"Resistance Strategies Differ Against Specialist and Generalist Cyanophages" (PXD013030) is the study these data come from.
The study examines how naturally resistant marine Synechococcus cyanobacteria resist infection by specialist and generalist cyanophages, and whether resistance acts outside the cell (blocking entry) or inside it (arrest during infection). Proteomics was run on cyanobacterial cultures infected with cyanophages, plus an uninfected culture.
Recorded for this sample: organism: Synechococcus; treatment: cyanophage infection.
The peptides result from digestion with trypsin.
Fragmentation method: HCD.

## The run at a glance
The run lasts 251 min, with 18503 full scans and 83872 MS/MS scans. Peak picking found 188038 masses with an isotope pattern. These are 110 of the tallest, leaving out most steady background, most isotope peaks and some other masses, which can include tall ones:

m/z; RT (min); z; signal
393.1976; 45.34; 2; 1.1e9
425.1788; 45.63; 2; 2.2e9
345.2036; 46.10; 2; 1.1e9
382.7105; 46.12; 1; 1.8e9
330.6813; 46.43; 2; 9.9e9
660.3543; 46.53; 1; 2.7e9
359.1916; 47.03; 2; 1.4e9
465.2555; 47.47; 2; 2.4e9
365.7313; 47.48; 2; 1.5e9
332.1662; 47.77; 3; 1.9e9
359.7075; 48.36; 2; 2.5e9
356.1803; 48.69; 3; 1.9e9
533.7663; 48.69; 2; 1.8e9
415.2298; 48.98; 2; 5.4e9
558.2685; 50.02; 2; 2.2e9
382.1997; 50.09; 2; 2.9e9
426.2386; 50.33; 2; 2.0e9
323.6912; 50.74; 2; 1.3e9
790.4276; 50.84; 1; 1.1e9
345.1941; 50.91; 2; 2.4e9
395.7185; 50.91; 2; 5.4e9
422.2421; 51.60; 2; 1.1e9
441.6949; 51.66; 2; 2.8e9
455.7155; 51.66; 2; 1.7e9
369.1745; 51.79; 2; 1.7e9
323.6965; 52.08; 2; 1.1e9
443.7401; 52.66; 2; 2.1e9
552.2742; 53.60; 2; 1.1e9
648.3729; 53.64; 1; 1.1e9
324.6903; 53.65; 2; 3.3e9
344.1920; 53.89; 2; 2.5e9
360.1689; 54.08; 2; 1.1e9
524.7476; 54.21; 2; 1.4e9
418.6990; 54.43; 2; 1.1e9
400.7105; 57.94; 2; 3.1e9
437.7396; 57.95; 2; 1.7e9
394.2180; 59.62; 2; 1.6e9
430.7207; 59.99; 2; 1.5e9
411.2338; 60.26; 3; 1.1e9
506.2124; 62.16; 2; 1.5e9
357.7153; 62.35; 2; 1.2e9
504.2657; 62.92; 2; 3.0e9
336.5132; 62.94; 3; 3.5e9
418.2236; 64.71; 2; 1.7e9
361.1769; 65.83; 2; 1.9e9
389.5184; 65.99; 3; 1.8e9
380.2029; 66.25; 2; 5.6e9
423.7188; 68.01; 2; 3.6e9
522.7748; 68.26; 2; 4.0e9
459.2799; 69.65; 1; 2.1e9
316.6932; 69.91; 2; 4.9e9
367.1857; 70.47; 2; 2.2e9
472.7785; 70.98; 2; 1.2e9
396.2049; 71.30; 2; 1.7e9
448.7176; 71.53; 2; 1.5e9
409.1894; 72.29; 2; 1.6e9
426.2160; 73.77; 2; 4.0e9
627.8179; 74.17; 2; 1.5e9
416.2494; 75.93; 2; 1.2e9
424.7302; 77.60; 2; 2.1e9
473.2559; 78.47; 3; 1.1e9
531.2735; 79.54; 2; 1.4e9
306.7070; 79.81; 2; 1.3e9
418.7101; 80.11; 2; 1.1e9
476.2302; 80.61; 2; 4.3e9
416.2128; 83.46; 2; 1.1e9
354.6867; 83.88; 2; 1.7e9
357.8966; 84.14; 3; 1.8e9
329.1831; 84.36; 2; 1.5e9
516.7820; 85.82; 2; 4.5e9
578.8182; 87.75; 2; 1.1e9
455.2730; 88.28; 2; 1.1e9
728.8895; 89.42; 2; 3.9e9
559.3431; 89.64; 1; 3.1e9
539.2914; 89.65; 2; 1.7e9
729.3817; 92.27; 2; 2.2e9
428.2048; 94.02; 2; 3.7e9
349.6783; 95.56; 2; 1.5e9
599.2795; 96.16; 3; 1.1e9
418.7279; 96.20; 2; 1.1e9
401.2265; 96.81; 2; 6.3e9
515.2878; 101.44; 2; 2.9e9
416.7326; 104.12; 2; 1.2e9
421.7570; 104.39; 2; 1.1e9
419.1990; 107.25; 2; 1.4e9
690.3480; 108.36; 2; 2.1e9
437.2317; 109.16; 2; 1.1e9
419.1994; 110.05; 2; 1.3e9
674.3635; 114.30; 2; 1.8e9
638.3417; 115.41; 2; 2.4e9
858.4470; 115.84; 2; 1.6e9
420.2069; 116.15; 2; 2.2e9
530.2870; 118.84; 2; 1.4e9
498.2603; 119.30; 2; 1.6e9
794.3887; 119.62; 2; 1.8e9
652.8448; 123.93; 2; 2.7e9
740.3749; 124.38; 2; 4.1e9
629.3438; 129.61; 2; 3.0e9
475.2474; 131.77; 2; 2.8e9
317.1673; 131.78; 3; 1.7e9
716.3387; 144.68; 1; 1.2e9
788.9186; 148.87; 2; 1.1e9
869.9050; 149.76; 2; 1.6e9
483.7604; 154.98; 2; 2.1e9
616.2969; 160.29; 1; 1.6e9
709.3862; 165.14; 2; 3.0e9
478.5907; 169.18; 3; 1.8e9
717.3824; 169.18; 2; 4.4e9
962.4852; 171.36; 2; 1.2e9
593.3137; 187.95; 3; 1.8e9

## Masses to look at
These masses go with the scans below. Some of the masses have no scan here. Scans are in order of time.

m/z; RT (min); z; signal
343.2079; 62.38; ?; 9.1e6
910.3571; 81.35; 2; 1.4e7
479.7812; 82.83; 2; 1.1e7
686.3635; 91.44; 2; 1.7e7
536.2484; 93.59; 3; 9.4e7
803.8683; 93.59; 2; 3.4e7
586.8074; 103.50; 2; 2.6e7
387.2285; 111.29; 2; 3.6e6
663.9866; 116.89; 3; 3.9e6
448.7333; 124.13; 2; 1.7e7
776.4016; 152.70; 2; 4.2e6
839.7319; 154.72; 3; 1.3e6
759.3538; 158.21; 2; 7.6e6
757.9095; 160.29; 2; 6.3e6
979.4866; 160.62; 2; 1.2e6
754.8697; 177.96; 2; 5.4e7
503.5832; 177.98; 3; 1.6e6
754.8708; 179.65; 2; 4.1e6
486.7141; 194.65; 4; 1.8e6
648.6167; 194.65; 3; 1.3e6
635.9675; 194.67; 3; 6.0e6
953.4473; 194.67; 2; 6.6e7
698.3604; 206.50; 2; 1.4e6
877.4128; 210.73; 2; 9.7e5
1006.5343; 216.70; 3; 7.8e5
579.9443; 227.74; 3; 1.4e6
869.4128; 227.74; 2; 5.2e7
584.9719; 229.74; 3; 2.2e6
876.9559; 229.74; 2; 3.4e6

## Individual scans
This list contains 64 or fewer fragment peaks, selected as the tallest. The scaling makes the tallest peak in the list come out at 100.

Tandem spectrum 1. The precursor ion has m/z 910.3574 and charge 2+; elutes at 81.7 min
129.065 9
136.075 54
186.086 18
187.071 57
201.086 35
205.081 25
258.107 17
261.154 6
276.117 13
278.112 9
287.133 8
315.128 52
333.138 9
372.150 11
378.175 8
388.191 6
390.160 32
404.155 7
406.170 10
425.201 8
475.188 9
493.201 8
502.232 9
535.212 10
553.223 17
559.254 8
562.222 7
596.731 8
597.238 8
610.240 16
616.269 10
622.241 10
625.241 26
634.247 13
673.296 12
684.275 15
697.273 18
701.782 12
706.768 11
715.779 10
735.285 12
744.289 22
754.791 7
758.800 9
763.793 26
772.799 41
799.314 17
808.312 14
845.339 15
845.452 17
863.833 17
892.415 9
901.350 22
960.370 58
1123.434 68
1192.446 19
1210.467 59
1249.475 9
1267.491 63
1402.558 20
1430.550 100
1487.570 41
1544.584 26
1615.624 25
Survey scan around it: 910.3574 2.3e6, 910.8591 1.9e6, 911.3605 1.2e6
Best candidate: RGSSGGGGGGDDYSGYGGAEG (0.99)
Peak identities: 129.07: internal-GA; 136.08: Imm-Y; 186.09: internal-GGA; 187.07: y2-H2O; 201.09: internal-AE; 205.08: y2; 258.11: y3-H2O; 276.12: y3; 278.11: internal-GYG; 315.13: y4-H2O; 333.14: y4; 372.15: y5-H2O; 388.19: b4; 390.16: y5; 502.23: b6; 535.21: y6-H2O; 553.22: y6; 559.25: b7; 562.22: b13 2+; 596.73: b14-H2O 2+; 597.24: b14-H2O 2+ isotope; 610.24: y7; 616.27: b8; 625.24: b15-H2O 2+; 634.25: b15 2+; 673.30: b9; 697.27: y8; 706.77: b16-H2O 2+; 715.78: b16 2+; 735.29: b17-H2O 2+; 744.29: b17 2+; 763.79: b18-H2O 2+; 772.80: b18 2+; 799.31: b19-H2O 2+; 808.31: b19 2+; 845.34: b11; 863.83: b20-H2O 2+; 901.35: prec-H2O 2+; 960.37: b12; 1123.43: b13; 1192.45: b14-H2O; 1210.47: b14; 1249.48: b15-H2O; 1267.49: b15; 1402.56: a16; 1430.55: b16; 1487.57: b17; 1544.58: b18; 1615.62: b19

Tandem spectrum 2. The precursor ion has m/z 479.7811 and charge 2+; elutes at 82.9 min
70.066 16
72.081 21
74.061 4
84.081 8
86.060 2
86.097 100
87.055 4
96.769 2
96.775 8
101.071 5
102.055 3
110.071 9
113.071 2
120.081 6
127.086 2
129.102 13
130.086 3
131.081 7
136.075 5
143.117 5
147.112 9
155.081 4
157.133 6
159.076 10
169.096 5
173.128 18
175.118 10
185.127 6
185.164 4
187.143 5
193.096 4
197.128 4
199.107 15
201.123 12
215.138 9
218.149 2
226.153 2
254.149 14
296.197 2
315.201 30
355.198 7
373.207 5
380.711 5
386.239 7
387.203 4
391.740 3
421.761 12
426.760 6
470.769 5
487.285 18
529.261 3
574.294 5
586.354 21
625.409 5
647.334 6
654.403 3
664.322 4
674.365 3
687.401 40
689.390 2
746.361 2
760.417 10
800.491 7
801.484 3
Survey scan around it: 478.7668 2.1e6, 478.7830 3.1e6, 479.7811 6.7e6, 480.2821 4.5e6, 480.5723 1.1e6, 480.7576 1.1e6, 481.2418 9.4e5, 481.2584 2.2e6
Best candidate: GTITVTAPAK (0.99)
Peak identities: 70.07: Imm-P; 72.08: Imm-V; 74.06: Imm-T; 84.08: Imm-K-NH3; 86.10: Imm-L/I; 129.10: y1-H2O; 130.09: y1-NH3; 131.08: a2; 147.11: y1; 159.08: b2; 169.10: internal-AP; 187.14: internal-TI-CO; 197.13: internal-TI-H2O; 201.12: y2-NH3; 215.14: internal-TI; 218.15: y2; 254.15: b3-H2O; 315.20: y3; 355.20: b4-H2O; 373.21: b4; 386.24: y4; 391.74: y8-H2O 2+; 487.29: y5; 586.35: y6; 687.40: y7; 800.49: y8

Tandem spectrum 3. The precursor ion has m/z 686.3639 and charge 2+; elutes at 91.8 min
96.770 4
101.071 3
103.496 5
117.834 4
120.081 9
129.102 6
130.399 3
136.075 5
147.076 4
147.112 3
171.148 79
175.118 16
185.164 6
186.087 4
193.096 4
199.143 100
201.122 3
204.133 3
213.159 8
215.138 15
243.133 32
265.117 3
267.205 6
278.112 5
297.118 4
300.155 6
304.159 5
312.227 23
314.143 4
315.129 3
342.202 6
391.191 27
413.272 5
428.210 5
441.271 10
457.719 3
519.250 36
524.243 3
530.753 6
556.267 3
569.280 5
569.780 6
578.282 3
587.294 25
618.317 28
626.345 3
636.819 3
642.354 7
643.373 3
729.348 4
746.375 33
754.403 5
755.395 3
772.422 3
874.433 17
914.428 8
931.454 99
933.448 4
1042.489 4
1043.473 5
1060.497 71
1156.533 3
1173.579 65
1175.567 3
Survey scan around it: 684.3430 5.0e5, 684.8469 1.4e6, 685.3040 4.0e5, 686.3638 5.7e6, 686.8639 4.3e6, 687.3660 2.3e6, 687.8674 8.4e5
Best candidate: VVLEGQQVQSER (0.99)
Peak identities: 101.07: Imm-Q; 171.15: a2; 175.12: y1; 185.16: internal-VL-CO; 186.09: internal-GQ; 199.14: b2; 213.16: internal-VL; 215.14: internal-LE-CO; 243.13: internal-LE; 297.12: internal-EGQ-H2O; 300.16: internal-LEG; 304.16: y2; 312.23: b3; 314.14: internal-GQQ; 315.13: internal-EGQ; 342.20: internal-VLE; 391.19: y3; 413.27: a4; 428.21: internal-LEGQ; 441.27: b4; 457.72: y8-NH3 2+; 519.25: y4; 530.75: y9 2+; 587.29: y10 2+; 618.32: y5; 626.35: b6; 729.35: y6-NH3; 746.38: y6; 754.40: b7; 874.43: y7; 914.43: y8-NH3; 931.45: y8; 1042.49: y9-H2O; 1043.47: y9-NH3; 1060.50: y9; 1173.58: y10

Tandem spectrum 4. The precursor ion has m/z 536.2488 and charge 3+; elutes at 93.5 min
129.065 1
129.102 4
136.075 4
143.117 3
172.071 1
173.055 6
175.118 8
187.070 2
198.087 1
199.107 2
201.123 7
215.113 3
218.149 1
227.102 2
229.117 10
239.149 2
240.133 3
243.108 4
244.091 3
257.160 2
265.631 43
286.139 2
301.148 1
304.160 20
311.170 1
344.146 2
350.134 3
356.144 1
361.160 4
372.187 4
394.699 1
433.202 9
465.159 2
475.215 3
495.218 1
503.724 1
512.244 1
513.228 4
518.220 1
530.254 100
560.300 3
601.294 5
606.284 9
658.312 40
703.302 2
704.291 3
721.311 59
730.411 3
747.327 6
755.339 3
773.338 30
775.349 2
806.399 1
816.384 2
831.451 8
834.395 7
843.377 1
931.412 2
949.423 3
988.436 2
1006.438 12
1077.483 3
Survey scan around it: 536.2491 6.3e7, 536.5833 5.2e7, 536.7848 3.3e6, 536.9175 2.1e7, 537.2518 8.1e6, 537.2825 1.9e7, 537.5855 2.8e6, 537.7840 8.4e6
Best candidate: KQDYADIDGAPEER (0.99)
Peak identities: 129.07: internal-GA; 136.08: Imm-Y; 173.06: internal-DG; 175.12: y1; 187.07: internal-AD; 199.11: internal-PE-CO; 201.12: internal-DI-CO; 227.10: internal-PE; 229.12: internal-DI; 239.15: b2-H2O; 240.13: b2-NH3; 244.09: internal-QD; 257.16: b2; 265.63: y4 2+; 286.14: internal-IDG; 301.15: y5 2+; 304.16: y2; 344.15: internal-DID; 350.13: internal-DYA; 356.14: internal-PEE; 361.16: b6 2+; 372.19: b3; 433.20: y3; 465.16: internal-DYAD; 475.22: b8 2+; 503.72: b9 2+; 512.24: y4-H2O; 513.23: y4-NH3; 518.22: b4-NH3; 530.25: y4; 601.29: y5; 606.28: b5; 658.31: y6; 703.30: b6-H2O; 704.29: b6-NH3; 721.31: b6; 773.34: y7; 806.40: a7; 816.38: b7-H2O; 834.40: b7; 931.41: b8-H2O; 949.42: b8; 988.44: b9-H2O; 1006.44: b9; 1077.48: b10

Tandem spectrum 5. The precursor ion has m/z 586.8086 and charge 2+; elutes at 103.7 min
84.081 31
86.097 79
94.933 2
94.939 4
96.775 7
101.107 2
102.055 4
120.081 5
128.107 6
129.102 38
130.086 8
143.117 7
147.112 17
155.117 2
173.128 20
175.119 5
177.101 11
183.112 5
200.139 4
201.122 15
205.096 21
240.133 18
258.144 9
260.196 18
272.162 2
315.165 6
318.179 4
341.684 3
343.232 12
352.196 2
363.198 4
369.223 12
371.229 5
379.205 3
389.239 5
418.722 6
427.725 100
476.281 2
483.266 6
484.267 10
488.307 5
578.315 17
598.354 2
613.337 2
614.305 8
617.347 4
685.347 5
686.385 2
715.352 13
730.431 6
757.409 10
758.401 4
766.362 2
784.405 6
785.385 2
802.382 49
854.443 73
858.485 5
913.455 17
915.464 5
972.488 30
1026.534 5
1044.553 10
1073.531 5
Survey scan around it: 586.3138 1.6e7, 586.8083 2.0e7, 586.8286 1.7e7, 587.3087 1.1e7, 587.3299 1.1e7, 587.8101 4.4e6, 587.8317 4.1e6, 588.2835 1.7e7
Best candidate: VTGISTMNPPR (0.99)
Peak identities: 86.10: Imm-L/I; 173.13: a2; 175.12: y1; 183.11: b2-H2O; 201.12: b2; 240.13: b3-H2O; 258.14: b3; 343.23: a4; 352.20: y3-NH3; 369.22: y3; 371.23: b4; 483.27: y4; 614.31: y5; 715.35: y6; 802.38: y7; 915.46: y8; 972.49: y9; 1073.53: y10
Probable co-eluting peptide: KADQLEVELK (2+, m/z 586.83): 147.11: y1; 200.14: b2; 260.20: y2; 315.17: b3; 389.24: y3; 488.31: y4; 617.35: y5; 685.35: b6; 730.43: y6; 858.49: y7; 913.46: b8; 1026.53: b9; 1044.55: y9

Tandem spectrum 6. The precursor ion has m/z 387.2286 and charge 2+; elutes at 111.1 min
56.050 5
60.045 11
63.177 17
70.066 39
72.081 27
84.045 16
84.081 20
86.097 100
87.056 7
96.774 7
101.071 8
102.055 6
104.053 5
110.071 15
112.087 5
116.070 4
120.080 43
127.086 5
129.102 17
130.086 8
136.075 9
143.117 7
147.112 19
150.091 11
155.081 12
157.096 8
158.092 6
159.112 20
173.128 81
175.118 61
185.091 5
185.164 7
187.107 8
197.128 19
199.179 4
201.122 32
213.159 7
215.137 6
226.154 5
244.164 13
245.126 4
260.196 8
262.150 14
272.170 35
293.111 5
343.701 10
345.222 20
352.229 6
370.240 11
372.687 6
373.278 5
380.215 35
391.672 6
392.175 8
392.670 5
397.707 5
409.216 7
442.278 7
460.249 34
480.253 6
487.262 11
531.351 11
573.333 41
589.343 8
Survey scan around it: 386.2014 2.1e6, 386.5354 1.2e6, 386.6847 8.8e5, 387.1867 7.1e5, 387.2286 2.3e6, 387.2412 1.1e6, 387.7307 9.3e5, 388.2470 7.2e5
Best candidate: SLIDVAR (0.75); or SLLDVAR (0.10)
These differ only by I and L, which have the same mass.
Peak identities, taking the likeliest candidate: 60.05: a1; 72.08: Imm-V; 86.10: Imm-L/I; 112.09: Imm-R-NH3; 158.09: y1-NH3; 173.13: a2; 175.12: y1; 201.12: b2; 345.22: y3; 460.25: y4; 573.33: y5

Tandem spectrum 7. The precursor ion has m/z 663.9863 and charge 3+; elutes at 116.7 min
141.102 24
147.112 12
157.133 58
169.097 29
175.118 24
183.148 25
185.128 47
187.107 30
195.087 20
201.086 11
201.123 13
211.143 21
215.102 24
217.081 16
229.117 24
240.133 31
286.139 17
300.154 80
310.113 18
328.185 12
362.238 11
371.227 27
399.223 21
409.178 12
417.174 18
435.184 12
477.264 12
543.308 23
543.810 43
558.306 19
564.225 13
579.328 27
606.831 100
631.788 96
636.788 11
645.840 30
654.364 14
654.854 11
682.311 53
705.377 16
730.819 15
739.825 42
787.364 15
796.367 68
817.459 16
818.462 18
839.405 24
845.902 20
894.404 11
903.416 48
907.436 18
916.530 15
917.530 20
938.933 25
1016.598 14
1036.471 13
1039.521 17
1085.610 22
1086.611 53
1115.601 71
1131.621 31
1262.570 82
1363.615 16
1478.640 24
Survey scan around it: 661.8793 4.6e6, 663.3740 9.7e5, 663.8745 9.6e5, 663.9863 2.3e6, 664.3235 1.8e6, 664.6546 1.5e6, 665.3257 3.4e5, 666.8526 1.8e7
Best candidate: LADVIDTPEESDEVDKSK (0.99)
Peak identities: 147.11: y1; 157.13: a2; 185.13: b2; 187.11: internal-DV-CO; 201.12: internal-ID-CO; 215.10: internal-DV; 217.08: internal-DT; 229.12: internal-ID; 286.14: internal-ADV; 300.15: b3; 328.19: internal-DVI; 362.24: y3; 371.23: a4; 399.22: b4; 477.26: y4; 631.79: y11 2+; 682.31: y12 2+; 705.38: y6; 730.82: y13-H2O 2+; 739.83: y13 2+; 787.36: y14-H2O 2+; 796.37: y14 2+; 845.90: y15 2+; 894.40: y16-H2O 2+; 903.42: y16 2+; 907.44: y8; 938.93: y17 2+; 1036.47: y9; 1262.57: y11; 1363.62: y12; 1478.64: y13

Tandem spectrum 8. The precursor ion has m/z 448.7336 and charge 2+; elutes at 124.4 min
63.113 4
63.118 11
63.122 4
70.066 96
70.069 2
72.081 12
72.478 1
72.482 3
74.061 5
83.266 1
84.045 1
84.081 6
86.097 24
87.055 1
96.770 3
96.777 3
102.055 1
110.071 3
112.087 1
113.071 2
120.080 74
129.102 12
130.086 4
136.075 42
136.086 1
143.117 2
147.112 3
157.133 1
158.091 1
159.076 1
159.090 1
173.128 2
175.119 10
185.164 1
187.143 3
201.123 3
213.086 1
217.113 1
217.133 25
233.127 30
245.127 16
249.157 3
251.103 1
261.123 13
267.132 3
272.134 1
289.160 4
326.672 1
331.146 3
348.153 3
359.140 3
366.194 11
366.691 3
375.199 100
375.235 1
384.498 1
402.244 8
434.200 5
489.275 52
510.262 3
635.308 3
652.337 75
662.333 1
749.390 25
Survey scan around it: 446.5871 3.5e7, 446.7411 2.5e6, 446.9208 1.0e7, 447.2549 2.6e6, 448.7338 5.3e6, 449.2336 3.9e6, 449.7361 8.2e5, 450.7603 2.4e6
Best candidate: FPYSLNR (0.99)
Peak identities: 70.07: Imm-P; 86.10: Imm-L/I; 87.06: Imm-N; 112.09: Imm-R-NH3; 120.08: Imm-F; 136.08: Imm-Y; 158.09: y1-NH3; 173.13: internal-SL-CO; 175.12: y1; 201.12: internal-SL; 217.13: a2; 233.13: internal-PY-CO; 245.13: b2; 251.10: internal-YS; 261.12: internal-PY; 272.13: y2-NH3; 289.16: y2; 326.67: y5 2+; 348.15: internal-PYS; 366.19: y6-H2O 2+; 375.20: y6 2+; 402.24: y3; 489.28: y4; 635.31: y5-NH3; 652.34: y5; 749.39: y6

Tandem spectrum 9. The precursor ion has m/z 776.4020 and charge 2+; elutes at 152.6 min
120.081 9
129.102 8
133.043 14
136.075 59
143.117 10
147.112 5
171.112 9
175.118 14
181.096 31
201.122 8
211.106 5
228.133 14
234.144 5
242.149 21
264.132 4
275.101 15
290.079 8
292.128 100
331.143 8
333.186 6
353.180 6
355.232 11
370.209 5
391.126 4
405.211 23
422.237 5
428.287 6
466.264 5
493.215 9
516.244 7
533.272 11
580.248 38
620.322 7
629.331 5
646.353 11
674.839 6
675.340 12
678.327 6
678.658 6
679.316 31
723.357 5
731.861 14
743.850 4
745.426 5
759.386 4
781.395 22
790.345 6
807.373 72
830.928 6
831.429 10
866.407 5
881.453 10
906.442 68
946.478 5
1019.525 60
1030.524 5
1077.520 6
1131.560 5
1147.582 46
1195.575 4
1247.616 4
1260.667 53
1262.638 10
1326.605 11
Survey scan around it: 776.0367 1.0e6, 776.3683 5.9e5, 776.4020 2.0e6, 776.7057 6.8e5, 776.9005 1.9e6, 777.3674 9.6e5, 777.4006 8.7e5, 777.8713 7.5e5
Best candidate: YQLQLVQVSC(+57.02)GTR (0.99)
Peak identities: 133.04: Imm-C(cam); 136.08: Imm-Y; 175.12: y1; 228.13: internal-VQ; 242.15: internal-QL; 264.13: a2; 275.10: b2-NH3; 292.13: b2; 333.19: y3; 355.23: internal-LQL; 370.21: internal-QLQ; 405.21: b3; 493.22: y4; 516.24: b4-NH3; 533.27: b4; 580.25: y5; 629.33: b5-NH3; 646.35: b5; 679.32: y6; 745.43: b6; 790.35: y7-NH3; 807.37: y7; 906.44: y8; 1019.53: y9; 1147.58: y10; 1260.67: y11

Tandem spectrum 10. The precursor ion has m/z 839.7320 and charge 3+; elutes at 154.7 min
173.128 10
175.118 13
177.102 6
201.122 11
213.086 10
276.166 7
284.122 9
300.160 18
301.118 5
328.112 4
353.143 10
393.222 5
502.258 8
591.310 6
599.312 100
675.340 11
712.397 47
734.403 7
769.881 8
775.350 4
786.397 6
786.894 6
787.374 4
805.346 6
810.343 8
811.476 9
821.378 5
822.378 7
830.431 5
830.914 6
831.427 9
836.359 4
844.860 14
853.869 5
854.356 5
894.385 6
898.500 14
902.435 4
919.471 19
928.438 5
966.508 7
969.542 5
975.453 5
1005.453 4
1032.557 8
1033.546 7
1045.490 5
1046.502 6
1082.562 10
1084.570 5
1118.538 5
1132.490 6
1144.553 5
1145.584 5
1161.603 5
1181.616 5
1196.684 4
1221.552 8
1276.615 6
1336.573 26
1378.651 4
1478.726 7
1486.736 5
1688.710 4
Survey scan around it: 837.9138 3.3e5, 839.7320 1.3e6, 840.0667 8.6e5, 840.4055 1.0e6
Best candidate: GFSSSTTHPTAFDPDASVLPPETR (0.99)
Peak identities: 175.12: y1; 177.10: a2; 213.09: internal-DP; 276.17: y2; 284.12: internal-PDA; 300.16: y5 2+; 328.11: internal-DPD; 502.26: y4; 591.31: y11 2+; 599.31: y5; 712.40: y6; 805.35: b8; 810.34: b16 2+; 811.48: y7; 844.86: b17-H2O 2+; 853.87: b17 2+; 894.39: b18-H2O 2+; 898.50: y8; 969.54: y9; 1084.57: y10; 1181.62: y11; 1221.55: b12; 1336.57: b13; 1688.71: b17-H2O

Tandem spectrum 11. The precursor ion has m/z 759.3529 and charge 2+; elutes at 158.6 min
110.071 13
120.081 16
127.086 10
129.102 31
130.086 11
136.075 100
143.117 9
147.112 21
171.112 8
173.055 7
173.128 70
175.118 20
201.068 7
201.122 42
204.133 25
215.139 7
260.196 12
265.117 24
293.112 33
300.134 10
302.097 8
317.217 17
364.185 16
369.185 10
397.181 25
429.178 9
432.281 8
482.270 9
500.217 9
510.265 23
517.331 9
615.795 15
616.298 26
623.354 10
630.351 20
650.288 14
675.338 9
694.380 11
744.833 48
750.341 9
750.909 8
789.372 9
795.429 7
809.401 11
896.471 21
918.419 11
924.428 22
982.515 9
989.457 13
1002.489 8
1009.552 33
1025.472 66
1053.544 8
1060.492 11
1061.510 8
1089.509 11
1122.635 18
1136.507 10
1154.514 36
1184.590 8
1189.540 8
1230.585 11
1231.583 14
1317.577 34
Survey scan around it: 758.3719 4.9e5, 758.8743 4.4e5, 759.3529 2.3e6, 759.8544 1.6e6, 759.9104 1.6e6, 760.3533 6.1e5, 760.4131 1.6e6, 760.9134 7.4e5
Best candidate: SLYETDDFDTALK (0.99)
Peak identities: 120.08: Imm-F; 129.10: y1-H2O; 130.09: y1-NH3; 136.08: Imm-Y; 147.11: y1; 173.13: a2; 201.12: b2; 260.20: y2; 265.12: internal-YE-CO; 293.11: internal-YE; 364.19: b3; 432.28: y4; 650.29: y11-H2O 2+; 694.38: y6; 750.34: prec-H2O 2+; 809.40: y7; 924.43: y8; 1025.47: y9; 1136.51: y10-H2O; 1154.51: y10; 1317.58: y11
Probable co-eluting peptide: TSAHLLTYDSILGK (2+, m/z 759.91): 204.13: y2; 317.22: y3; 397.18: b4; 510.27: b5; 517.33: y5; 896.47: y8; 1002.49: b9; 1009.55: y9; 1089.51: b10; 1122.64: y10

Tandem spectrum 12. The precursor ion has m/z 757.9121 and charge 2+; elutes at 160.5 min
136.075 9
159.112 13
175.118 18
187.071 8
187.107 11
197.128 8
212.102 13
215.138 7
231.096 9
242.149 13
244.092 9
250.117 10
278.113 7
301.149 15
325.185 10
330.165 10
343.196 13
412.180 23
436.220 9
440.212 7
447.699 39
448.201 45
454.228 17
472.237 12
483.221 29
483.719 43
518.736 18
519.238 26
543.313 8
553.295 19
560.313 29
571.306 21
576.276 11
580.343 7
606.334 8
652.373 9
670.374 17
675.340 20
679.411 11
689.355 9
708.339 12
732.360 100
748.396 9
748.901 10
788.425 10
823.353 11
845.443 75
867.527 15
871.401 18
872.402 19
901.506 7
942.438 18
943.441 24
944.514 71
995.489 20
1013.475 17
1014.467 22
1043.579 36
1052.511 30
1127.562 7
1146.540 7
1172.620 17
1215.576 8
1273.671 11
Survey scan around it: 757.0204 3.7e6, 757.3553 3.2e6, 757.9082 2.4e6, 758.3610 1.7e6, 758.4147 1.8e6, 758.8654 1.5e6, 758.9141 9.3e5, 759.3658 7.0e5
Best candidate: GALTEVVIGDGNTLR (0.99)
Peak identities: 175.12: y1; 197.13: internal-LT-H2O; 215.14: internal-LT; 231.10: internal-TE; 242.15: b3; 325.19: b4-H2O; 330.17: internal-TEV; 343.20: b4; 454.23: b5-H2O; 472.24: b5; 543.31: a6; 553.30: b6-H2O; 560.31: y5; 571.31: b6; 670.37: b7; 675.34: y6; 732.36: y7; 748.90: prec-H2O 2+; 845.44: y8; 944.51: y9; 1043.58: y10; 1172.62: y11; 1273.67: y12
Probable co-eluting peptide: SVNYGPEYFGINR (2+, m/z 758.36): 187.11: b2; 301.15: b3; 606.33: y5; 995.49: y8; 1052.51: y9; 1215.58: y10

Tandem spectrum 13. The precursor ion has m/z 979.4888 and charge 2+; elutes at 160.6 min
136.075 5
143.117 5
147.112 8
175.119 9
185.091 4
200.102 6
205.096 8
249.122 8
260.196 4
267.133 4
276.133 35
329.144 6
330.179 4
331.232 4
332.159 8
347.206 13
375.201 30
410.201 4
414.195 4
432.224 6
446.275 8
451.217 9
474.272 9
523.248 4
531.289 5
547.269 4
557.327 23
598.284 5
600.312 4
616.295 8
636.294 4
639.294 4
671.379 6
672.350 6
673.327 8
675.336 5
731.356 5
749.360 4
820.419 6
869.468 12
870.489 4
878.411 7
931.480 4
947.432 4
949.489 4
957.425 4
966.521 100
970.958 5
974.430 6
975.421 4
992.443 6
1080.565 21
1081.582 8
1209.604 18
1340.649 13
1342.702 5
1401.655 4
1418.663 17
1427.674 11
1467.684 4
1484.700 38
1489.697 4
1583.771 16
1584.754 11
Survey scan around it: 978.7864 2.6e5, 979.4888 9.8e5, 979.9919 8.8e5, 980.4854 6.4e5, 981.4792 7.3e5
Best candidate: GFAVVGSMENPPTNPEAIK (0.99)
Peak identities: 147.11: y1; 205.10: b2; 260.20: y2; 276.13: b3; 331.23: y3; 347.21: a4; 375.20: b4; 410.20: internal-NPPT; 446.28: a5; 474.27: b5; 531.29: b6; 557.33: y5; 600.31: b7-H2O; 636.29: internal-PPTNPE; 731.36: b8-H2O; 749.36: b8; 869.47: y8; 878.41: b9; 949.49: y9-NH3; 966.52: y9; 974.43: b10-H2O; 975.42: b10-NH3; 992.44: b10; 1080.57: y10; 1209.60: y11; 1340.65: y12; 1401.66: b14; 1427.67: y13; 1467.68: y14-NH3; 1484.70: y14; 1583.77: y15

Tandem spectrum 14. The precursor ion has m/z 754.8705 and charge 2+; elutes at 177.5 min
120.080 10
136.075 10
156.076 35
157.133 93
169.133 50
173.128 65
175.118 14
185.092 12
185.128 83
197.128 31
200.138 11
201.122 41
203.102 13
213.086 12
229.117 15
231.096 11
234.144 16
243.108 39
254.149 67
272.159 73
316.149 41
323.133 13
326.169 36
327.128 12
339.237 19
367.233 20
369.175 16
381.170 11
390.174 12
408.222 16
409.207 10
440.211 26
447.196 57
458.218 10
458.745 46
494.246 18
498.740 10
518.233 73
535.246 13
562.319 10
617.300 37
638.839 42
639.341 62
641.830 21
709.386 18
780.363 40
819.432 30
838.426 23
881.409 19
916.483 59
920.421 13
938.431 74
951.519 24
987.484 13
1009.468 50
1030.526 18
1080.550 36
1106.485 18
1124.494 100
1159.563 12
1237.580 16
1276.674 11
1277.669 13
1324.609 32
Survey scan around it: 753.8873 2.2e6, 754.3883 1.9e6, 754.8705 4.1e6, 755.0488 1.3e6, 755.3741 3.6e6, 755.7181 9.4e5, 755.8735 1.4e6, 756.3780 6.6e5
Best candidate: ALSIDAGTYVAGFSH (0.99)
Peak identities: 120.08: Imm-F; 136.08: Imm-Y; 156.08: y1; 157.13: a2; 173.13: internal-LS-CO; 185.13: b2; 201.12: internal-LS; 229.12: internal-ID; 243.11: y2; 254.15: b3-H2O; 272.16: b3; 316.15: internal-SID; 367.23: b4-H2O; 390.17: y3; 447.20: y4; 518.23: y5; 617.30: y6; 780.36: y7; 881.41: y8; 920.42: y9-H2O; 938.43: y9; 1009.47: y10; 1106.49: y11-H2O; 1124.49: y11; 1237.58: y12; 1324.61: y13

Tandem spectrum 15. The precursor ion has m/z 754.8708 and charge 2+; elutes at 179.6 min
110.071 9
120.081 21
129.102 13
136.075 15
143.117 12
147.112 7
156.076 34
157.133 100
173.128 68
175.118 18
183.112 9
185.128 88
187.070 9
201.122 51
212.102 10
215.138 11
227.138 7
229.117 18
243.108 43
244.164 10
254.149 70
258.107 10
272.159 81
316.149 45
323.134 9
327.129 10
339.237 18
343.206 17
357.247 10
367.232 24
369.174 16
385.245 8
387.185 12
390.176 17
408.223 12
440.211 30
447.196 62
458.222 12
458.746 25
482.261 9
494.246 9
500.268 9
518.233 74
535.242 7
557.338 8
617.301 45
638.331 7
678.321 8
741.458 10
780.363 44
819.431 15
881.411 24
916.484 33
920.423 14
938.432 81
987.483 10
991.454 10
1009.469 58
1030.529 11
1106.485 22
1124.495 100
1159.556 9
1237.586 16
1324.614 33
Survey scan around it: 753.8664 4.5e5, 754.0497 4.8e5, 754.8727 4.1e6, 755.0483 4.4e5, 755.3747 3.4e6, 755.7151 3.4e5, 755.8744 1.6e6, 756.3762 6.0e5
The same precursor as scan 14, but 2 min later. The peaks in common include scan 14's y6, y7, y8, y9, y10, y11, y12 and y13.
Best candidate: ALSIDAGTYVAGFSH (0.99)
Peak identities: 110.07: Imm-H; 120.08: Imm-F; 136.08: Imm-Y; 156.08: y1; 157.13: a2; 173.13: internal-LS-CO; 183.11: internal-LS-H2O; 185.13: b2; 187.07: internal-DA; 201.12: internal-LS; 229.12: internal-ID; 243.11: y2; 244.16: a3; 254.15: b3-H2O; 272.16: b3; 316.15: internal-SID; 357.25: a4; 367.23: b4-H2O; 385.25: b4; 387.19: internal-SIDA; 390.18: y3; 447.20: y4; 482.26: b5-H2O; 500.27: b5; 518.23: y5; 617.30: y6; 780.36: y7; 881.41: y8; 920.42: y9-H2O; 938.43: y9; 991.45: y10-H2O; 1009.47: y10; 1106.49: y11-H2O; 1124.50: y11; 1237.59: y12; 1324.61: y13

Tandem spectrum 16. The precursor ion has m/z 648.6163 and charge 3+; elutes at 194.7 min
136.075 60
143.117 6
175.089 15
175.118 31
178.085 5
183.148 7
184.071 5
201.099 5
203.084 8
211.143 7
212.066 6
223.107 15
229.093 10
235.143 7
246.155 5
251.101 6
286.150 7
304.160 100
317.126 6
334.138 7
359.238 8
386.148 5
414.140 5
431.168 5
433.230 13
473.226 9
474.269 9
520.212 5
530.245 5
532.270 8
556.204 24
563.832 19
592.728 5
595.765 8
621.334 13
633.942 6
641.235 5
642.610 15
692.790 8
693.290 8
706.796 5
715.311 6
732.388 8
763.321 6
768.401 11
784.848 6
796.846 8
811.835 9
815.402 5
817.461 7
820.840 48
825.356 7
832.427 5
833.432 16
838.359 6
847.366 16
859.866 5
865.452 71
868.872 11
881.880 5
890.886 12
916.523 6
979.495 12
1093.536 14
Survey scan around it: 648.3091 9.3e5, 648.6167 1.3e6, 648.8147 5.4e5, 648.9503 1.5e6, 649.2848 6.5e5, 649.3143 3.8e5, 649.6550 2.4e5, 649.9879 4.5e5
Best candidate: YSTYAMLAGDTSILDER, carrying a calcium ion in place of two protons (+37.947 Da) at an undetermined site (0.90)
Peak identities: 136.08: Imm-Y; 175.09: internal-AM-CO; 175.12: y1; 203.08: internal-AM; 223.11: a2; 251.10: b2; 286.15: y2-H2O; 304.16: y2; 334.14: b3-H2O; 532.27: y4; 642.61: prec-H2O 3+; 706.80: y13-NH3 2+; 715.31: y13 2+; 732.39: y6; 796.85: y14 2+; 833.43: y7; 838.36: y15-H2O 2+; 847.37: y15 2+; 881.88: y16-H2O 2+; 890.89: y16 2+

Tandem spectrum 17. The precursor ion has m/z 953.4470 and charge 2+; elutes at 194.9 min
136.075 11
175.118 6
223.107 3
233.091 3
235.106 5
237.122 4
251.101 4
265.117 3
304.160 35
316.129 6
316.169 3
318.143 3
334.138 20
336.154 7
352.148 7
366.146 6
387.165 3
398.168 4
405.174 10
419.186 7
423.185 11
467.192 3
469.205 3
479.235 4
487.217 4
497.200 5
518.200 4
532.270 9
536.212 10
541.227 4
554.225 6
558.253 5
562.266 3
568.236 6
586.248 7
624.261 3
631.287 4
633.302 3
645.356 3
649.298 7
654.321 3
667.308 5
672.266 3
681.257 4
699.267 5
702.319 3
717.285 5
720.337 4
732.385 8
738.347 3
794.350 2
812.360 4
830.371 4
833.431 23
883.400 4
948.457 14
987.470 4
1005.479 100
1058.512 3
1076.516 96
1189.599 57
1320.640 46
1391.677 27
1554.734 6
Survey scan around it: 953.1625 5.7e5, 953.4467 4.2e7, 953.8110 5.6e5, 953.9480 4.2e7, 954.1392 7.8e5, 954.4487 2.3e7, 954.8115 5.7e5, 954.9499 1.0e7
Compared with scan 16, this peptide measures about 37.95 Da lighter. The peaks in common include scan 16's b2, y1, y2, y4, y6 and y7.
Best candidate: YSTYAMLAGDTSILDER (0.99)
Peak identities: 136.08: Imm-Y; 175.12: y1; 223.11: a2; 233.09: b2-H2O; 235.11: internal-YA; 237.12: internal-TY-CO; 251.10: b2; 265.12: internal-TY; 304.16: y2; 316.17: internal-AML; 318.14: internal-TYA-H2O; 334.14: b3-H2O; 336.15: internal-TYA; 352.15: b3; 366.15: internal-YAM; 419.19: y3; 423.19: internal-STYA; 467.19: internal-TYAM; 497.20: b4-H2O; 532.27: y4; 558.25: a5; 568.24: b5-H2O; 586.25: b5; 645.36: y5; 717.29: b6; 732.39: y6; 812.36: b7-H2O; 830.37: b7; 833.43: y7; 883.40: b8-H2O; 948.46: y8; 987.47: y9-H2O; 1005.48: y9; 1058.51: y10-H2O; 1076.52: y10; 1189.60: y11; 1320.64: y12; 1391.68: y13; 1554.73: y14

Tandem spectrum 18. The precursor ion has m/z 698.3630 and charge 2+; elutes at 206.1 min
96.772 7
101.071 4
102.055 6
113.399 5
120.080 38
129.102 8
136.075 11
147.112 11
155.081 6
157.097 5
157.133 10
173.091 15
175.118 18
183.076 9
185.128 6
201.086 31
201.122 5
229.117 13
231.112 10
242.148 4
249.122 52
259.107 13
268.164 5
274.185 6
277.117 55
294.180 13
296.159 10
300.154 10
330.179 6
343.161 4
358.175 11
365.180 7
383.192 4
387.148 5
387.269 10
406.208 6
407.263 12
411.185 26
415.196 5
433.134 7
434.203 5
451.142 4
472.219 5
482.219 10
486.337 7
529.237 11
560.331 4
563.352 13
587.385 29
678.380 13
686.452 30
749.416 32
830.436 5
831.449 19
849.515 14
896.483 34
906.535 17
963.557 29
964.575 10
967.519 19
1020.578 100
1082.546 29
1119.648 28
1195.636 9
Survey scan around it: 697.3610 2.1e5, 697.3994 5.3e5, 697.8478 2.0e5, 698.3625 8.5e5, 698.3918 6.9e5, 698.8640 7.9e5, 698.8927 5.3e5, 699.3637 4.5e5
Best candidate: EALDAFADGVIFK (0.99)
Peak identities: 102.06: a1; 120.08: Imm-F; 129.10: y1-H2O; 147.11: y1; 173.09: a2; 183.08: b2-H2O; 201.09: b2; 294.18: y2; 296.16: b3-H2O; 300.15: internal-ALD; 343.16: internal-ADGV; 407.26: y3; 411.19: b4-H2O; 482.22: b5-H2O; 563.35: y5; 678.38: y6; 749.42: y7; 896.48: y8; 967.52: y9; 1082.55: y10; 1195.64: y11
Probable co-eluting peptide: EFVGGGYVTVLVR (2+, m/z 698.38): 175.12: y1; 274.19: y2; 277.12: b2; 387.27: y3; 486.34: y4; 587.39: y5; 686.45: y6; 849.52: y7; 906.54: y8; 963.56: y9; 1020.58: y10; 1119.65: y11

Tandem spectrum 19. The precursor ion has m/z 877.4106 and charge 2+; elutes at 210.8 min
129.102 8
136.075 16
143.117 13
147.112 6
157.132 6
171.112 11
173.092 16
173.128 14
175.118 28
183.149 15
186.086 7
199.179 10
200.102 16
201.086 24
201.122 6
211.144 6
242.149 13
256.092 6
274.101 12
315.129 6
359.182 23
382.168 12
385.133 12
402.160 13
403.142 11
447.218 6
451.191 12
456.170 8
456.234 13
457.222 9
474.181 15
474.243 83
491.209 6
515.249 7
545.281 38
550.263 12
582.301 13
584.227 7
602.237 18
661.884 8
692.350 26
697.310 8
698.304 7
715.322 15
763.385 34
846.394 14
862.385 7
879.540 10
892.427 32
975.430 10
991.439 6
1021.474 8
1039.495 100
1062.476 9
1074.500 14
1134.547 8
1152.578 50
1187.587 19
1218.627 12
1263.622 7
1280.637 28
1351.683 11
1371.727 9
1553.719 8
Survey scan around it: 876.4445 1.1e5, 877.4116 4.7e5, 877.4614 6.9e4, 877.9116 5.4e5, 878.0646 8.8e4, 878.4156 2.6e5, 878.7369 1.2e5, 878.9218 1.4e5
Best candidate: AESDAQIFEAFAPW(+15.99)R (0.70)
Peak identities: 173.09: a2; 175.12: y1; 200.10: internal-AQ; 201.09: b2; 242.15: internal-QI; 256.09: internal-SDA-H2O; 274.10: internal-SDA; 315.13: internal-DAQ; 359.18: y2-H2O; 385.13: b4-H2O; 402.16: internal-SDAQ; 403.14: b4; 456.17: b5-H2O; 456.23: y3-H2O; 457.22: y3-NH3; 474.18: b5; 474.24: y3; 545.28: y4; 584.23: b6-H2O; 602.24: b6; 692.35: y5; 697.31: b7-H2O; 715.32: b7; 763.39: y6; 862.39: b8; 892.43: y7; 991.44: b9; 1021.47: y8-H2O; 1039.50: y8; 1062.48: b10; 1152.58: y9; 1280.64: y10; 1351.68: y11; 1553.72: y13

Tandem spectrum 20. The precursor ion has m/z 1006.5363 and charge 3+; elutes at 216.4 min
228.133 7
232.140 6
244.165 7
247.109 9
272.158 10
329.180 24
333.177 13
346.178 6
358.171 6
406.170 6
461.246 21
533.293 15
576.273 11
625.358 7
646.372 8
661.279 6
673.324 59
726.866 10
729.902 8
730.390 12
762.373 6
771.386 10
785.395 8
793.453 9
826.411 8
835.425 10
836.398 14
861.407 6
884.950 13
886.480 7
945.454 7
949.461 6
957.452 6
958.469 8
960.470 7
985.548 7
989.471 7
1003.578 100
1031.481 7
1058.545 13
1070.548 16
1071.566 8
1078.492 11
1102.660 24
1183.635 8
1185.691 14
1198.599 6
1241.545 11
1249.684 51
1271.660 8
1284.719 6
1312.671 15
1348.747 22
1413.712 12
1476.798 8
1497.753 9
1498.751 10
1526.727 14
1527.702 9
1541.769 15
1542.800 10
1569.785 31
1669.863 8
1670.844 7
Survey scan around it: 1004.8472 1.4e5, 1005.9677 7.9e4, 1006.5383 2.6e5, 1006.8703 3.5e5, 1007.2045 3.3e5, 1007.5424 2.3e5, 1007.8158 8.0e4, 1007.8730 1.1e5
Best candidate: GDTATGGTKPAILETGAQVM(+15.99)VPLFLSIGEK (0.99)
Peak identities: 228.13: internal-QV; 247.11: internal-VM(+15.99); 333.18: y3; 346.18: internal-VM(+15.99)V; 358.17: internal-TGAQ; 533.29: y5; 625.36: y11 2+; 646.37: y6; 661.28: b8; 726.87: b16-H2O 2+; 729.90: y13-H2O 2+; 730.39: y13-NH3 2+; 771.39: b17 2+; 793.45: y7; 826.41: b18-H2O 2+; 835.43: b18 2+; 884.95: b19 2+; 949.46: b20-H2O 2+; 957.45: b11; 958.47: b20 2+; 1003.58: y9; 1070.55: b12; 1102.66: y10; 1183.64: b13; 1185.69: y11-CH4SO; 1249.68: y11; 1312.67: b14; 1348.75: y12; 1413.71: b15; 1476.80: y13; 1541.77: b17; 1669.86: b18

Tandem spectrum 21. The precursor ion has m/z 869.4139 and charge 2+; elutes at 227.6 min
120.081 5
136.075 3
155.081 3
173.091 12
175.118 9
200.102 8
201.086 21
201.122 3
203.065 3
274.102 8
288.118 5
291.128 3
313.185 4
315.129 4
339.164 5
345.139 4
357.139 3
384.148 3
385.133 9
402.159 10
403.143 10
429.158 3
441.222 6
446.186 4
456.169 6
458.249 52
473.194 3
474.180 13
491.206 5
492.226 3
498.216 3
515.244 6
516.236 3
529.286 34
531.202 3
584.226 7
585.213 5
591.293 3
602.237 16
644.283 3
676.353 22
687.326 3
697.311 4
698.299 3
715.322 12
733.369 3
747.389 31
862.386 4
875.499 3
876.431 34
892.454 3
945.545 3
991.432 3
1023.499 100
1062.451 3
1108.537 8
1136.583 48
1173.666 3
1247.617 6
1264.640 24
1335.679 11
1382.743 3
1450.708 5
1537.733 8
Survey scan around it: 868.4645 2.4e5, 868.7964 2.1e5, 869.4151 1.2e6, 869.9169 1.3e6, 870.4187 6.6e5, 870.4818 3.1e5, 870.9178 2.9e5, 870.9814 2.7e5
Best candidate: AESDAQIFEAFAPWR (0.99)
Peak identities: 120.08: Imm-F; 173.09: a2; 175.12: y1; 200.10: internal-AQ; 201.09: b2; 203.07: internal-SD; 274.10: internal-SDA; 288.12: b3; 313.19: internal-AQI; 315.13: internal-DAQ; 385.13: b4-H2O; 402.16: internal-SDAQ; 403.14: b4; 441.22: y3-NH3; 446.19: a5; 456.17: b5-H2O; 458.25: y3; 474.18: b5; 529.29: y4; 584.23: b6-H2O; 585.21: b6-NH3; 602.24: b6; 676.35: y5; 687.33: a7; 697.31: b7-H2O; 698.30: b7-NH3; 715.32: b7; 747.39: y6; 862.39: b8; 876.43: y7; 991.43: b9; 1023.50: y8; 1136.58: y9; 1247.62: y10-NH3; 1264.64: y10; 1335.68: y11; 1450.71: y12; 1537.73: y13

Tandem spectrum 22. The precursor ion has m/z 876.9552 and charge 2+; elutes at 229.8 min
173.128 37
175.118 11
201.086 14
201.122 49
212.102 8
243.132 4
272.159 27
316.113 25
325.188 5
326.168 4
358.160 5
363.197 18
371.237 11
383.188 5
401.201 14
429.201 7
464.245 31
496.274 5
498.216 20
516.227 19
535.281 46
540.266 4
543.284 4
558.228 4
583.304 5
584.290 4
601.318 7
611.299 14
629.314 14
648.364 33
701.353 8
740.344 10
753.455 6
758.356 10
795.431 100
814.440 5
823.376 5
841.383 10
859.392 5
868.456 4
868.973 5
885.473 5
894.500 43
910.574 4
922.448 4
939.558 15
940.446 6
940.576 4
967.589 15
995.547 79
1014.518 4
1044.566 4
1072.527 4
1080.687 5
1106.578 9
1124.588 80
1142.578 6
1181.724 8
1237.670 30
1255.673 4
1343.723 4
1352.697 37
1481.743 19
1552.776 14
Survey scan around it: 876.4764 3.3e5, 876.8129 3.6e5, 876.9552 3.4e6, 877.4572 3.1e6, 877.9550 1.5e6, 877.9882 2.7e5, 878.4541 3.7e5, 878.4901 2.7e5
Best candidate: SLAEDLETVFLATSTR (0.99)
Peak identities: 173.13: a2; 175.12: y1; 201.09: internal-AE; 201.12: b2; 243.13: internal-LE; 272.16: b3; 316.11: internal-AED; 358.16: internal-EDL; 363.20: y3; 383.19: b4-H2O; 401.20: b4; 464.25: y4; 498.22: b5-H2O; 516.23: b5; 535.28: y5; 601.32: a6; 611.30: b6-H2O; 629.31: b6; 648.36: y6; 740.34: b7-H2O; 758.36: b7; 795.43: y7; 841.38: b8-H2O; 859.39: b8; 894.50: y8; 995.55: y9; 1106.58: y10-H2O; 1124.59: y10; 1237.67: y11; 1352.70: y12; 1481.74: y13; 1552.78: y14

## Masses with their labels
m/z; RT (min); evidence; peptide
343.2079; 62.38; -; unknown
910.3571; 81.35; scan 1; RGSSGGGGGGDDYSGYGGAEG
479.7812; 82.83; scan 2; GTITVTAPAK
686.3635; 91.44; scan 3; VVLEGQQVQSER
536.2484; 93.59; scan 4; KQDYADIDGAPEER
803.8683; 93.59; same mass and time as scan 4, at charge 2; KQDYADIDGAPEER
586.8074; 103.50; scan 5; VTGISTMNPPR
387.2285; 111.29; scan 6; SLIDVAR (I or L uncertain)
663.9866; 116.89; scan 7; LADVIDTPEESDEVDKSK
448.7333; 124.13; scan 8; FPYSLNR
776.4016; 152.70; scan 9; YQLQLVQVSC(+57.02)GTR
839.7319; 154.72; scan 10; GFSSSTTHPTAFDPDASVLPPETR
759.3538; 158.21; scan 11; SLYETDDFDTALK
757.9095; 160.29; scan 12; GALTEVVIGDGNTLR
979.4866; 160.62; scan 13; GFAVVGSMENPPTNPEAIK
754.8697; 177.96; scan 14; ALSIDAGTYVAGFSH
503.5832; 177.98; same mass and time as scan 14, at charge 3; ALSIDAGTYVAGFSH
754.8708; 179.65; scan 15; ALSIDAGTYVAGFSH
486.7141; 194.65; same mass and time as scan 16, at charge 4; YSTYAMLAGDTSILDER, carrying a calcium ion in place of two protons (+37.947 Da) at an undetermined site
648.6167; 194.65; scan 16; YSTYAMLAGDTSILDER with a calcium ion in place of two protons (+37.947 Da); the site is not settled
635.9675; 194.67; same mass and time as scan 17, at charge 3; YSTYAMLAGDTSILDER
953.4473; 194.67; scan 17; YSTYAMLAGDTSILDER
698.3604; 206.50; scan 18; EALDAFADGVIFK
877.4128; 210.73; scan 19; AESDAQIFEAFAPW(+15.99)R (uncertain)
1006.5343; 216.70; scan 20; GDTATGGTKPAILETGAQVM(+15.99)VPLFLSIGEK
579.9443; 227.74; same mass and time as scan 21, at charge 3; AESDAQIFEAFAPWR
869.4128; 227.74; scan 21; AESDAQIFEAFAPWR
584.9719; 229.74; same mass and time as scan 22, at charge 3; SLAEDLETVFLATSTR
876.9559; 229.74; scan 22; SLAEDLETVFLATSTR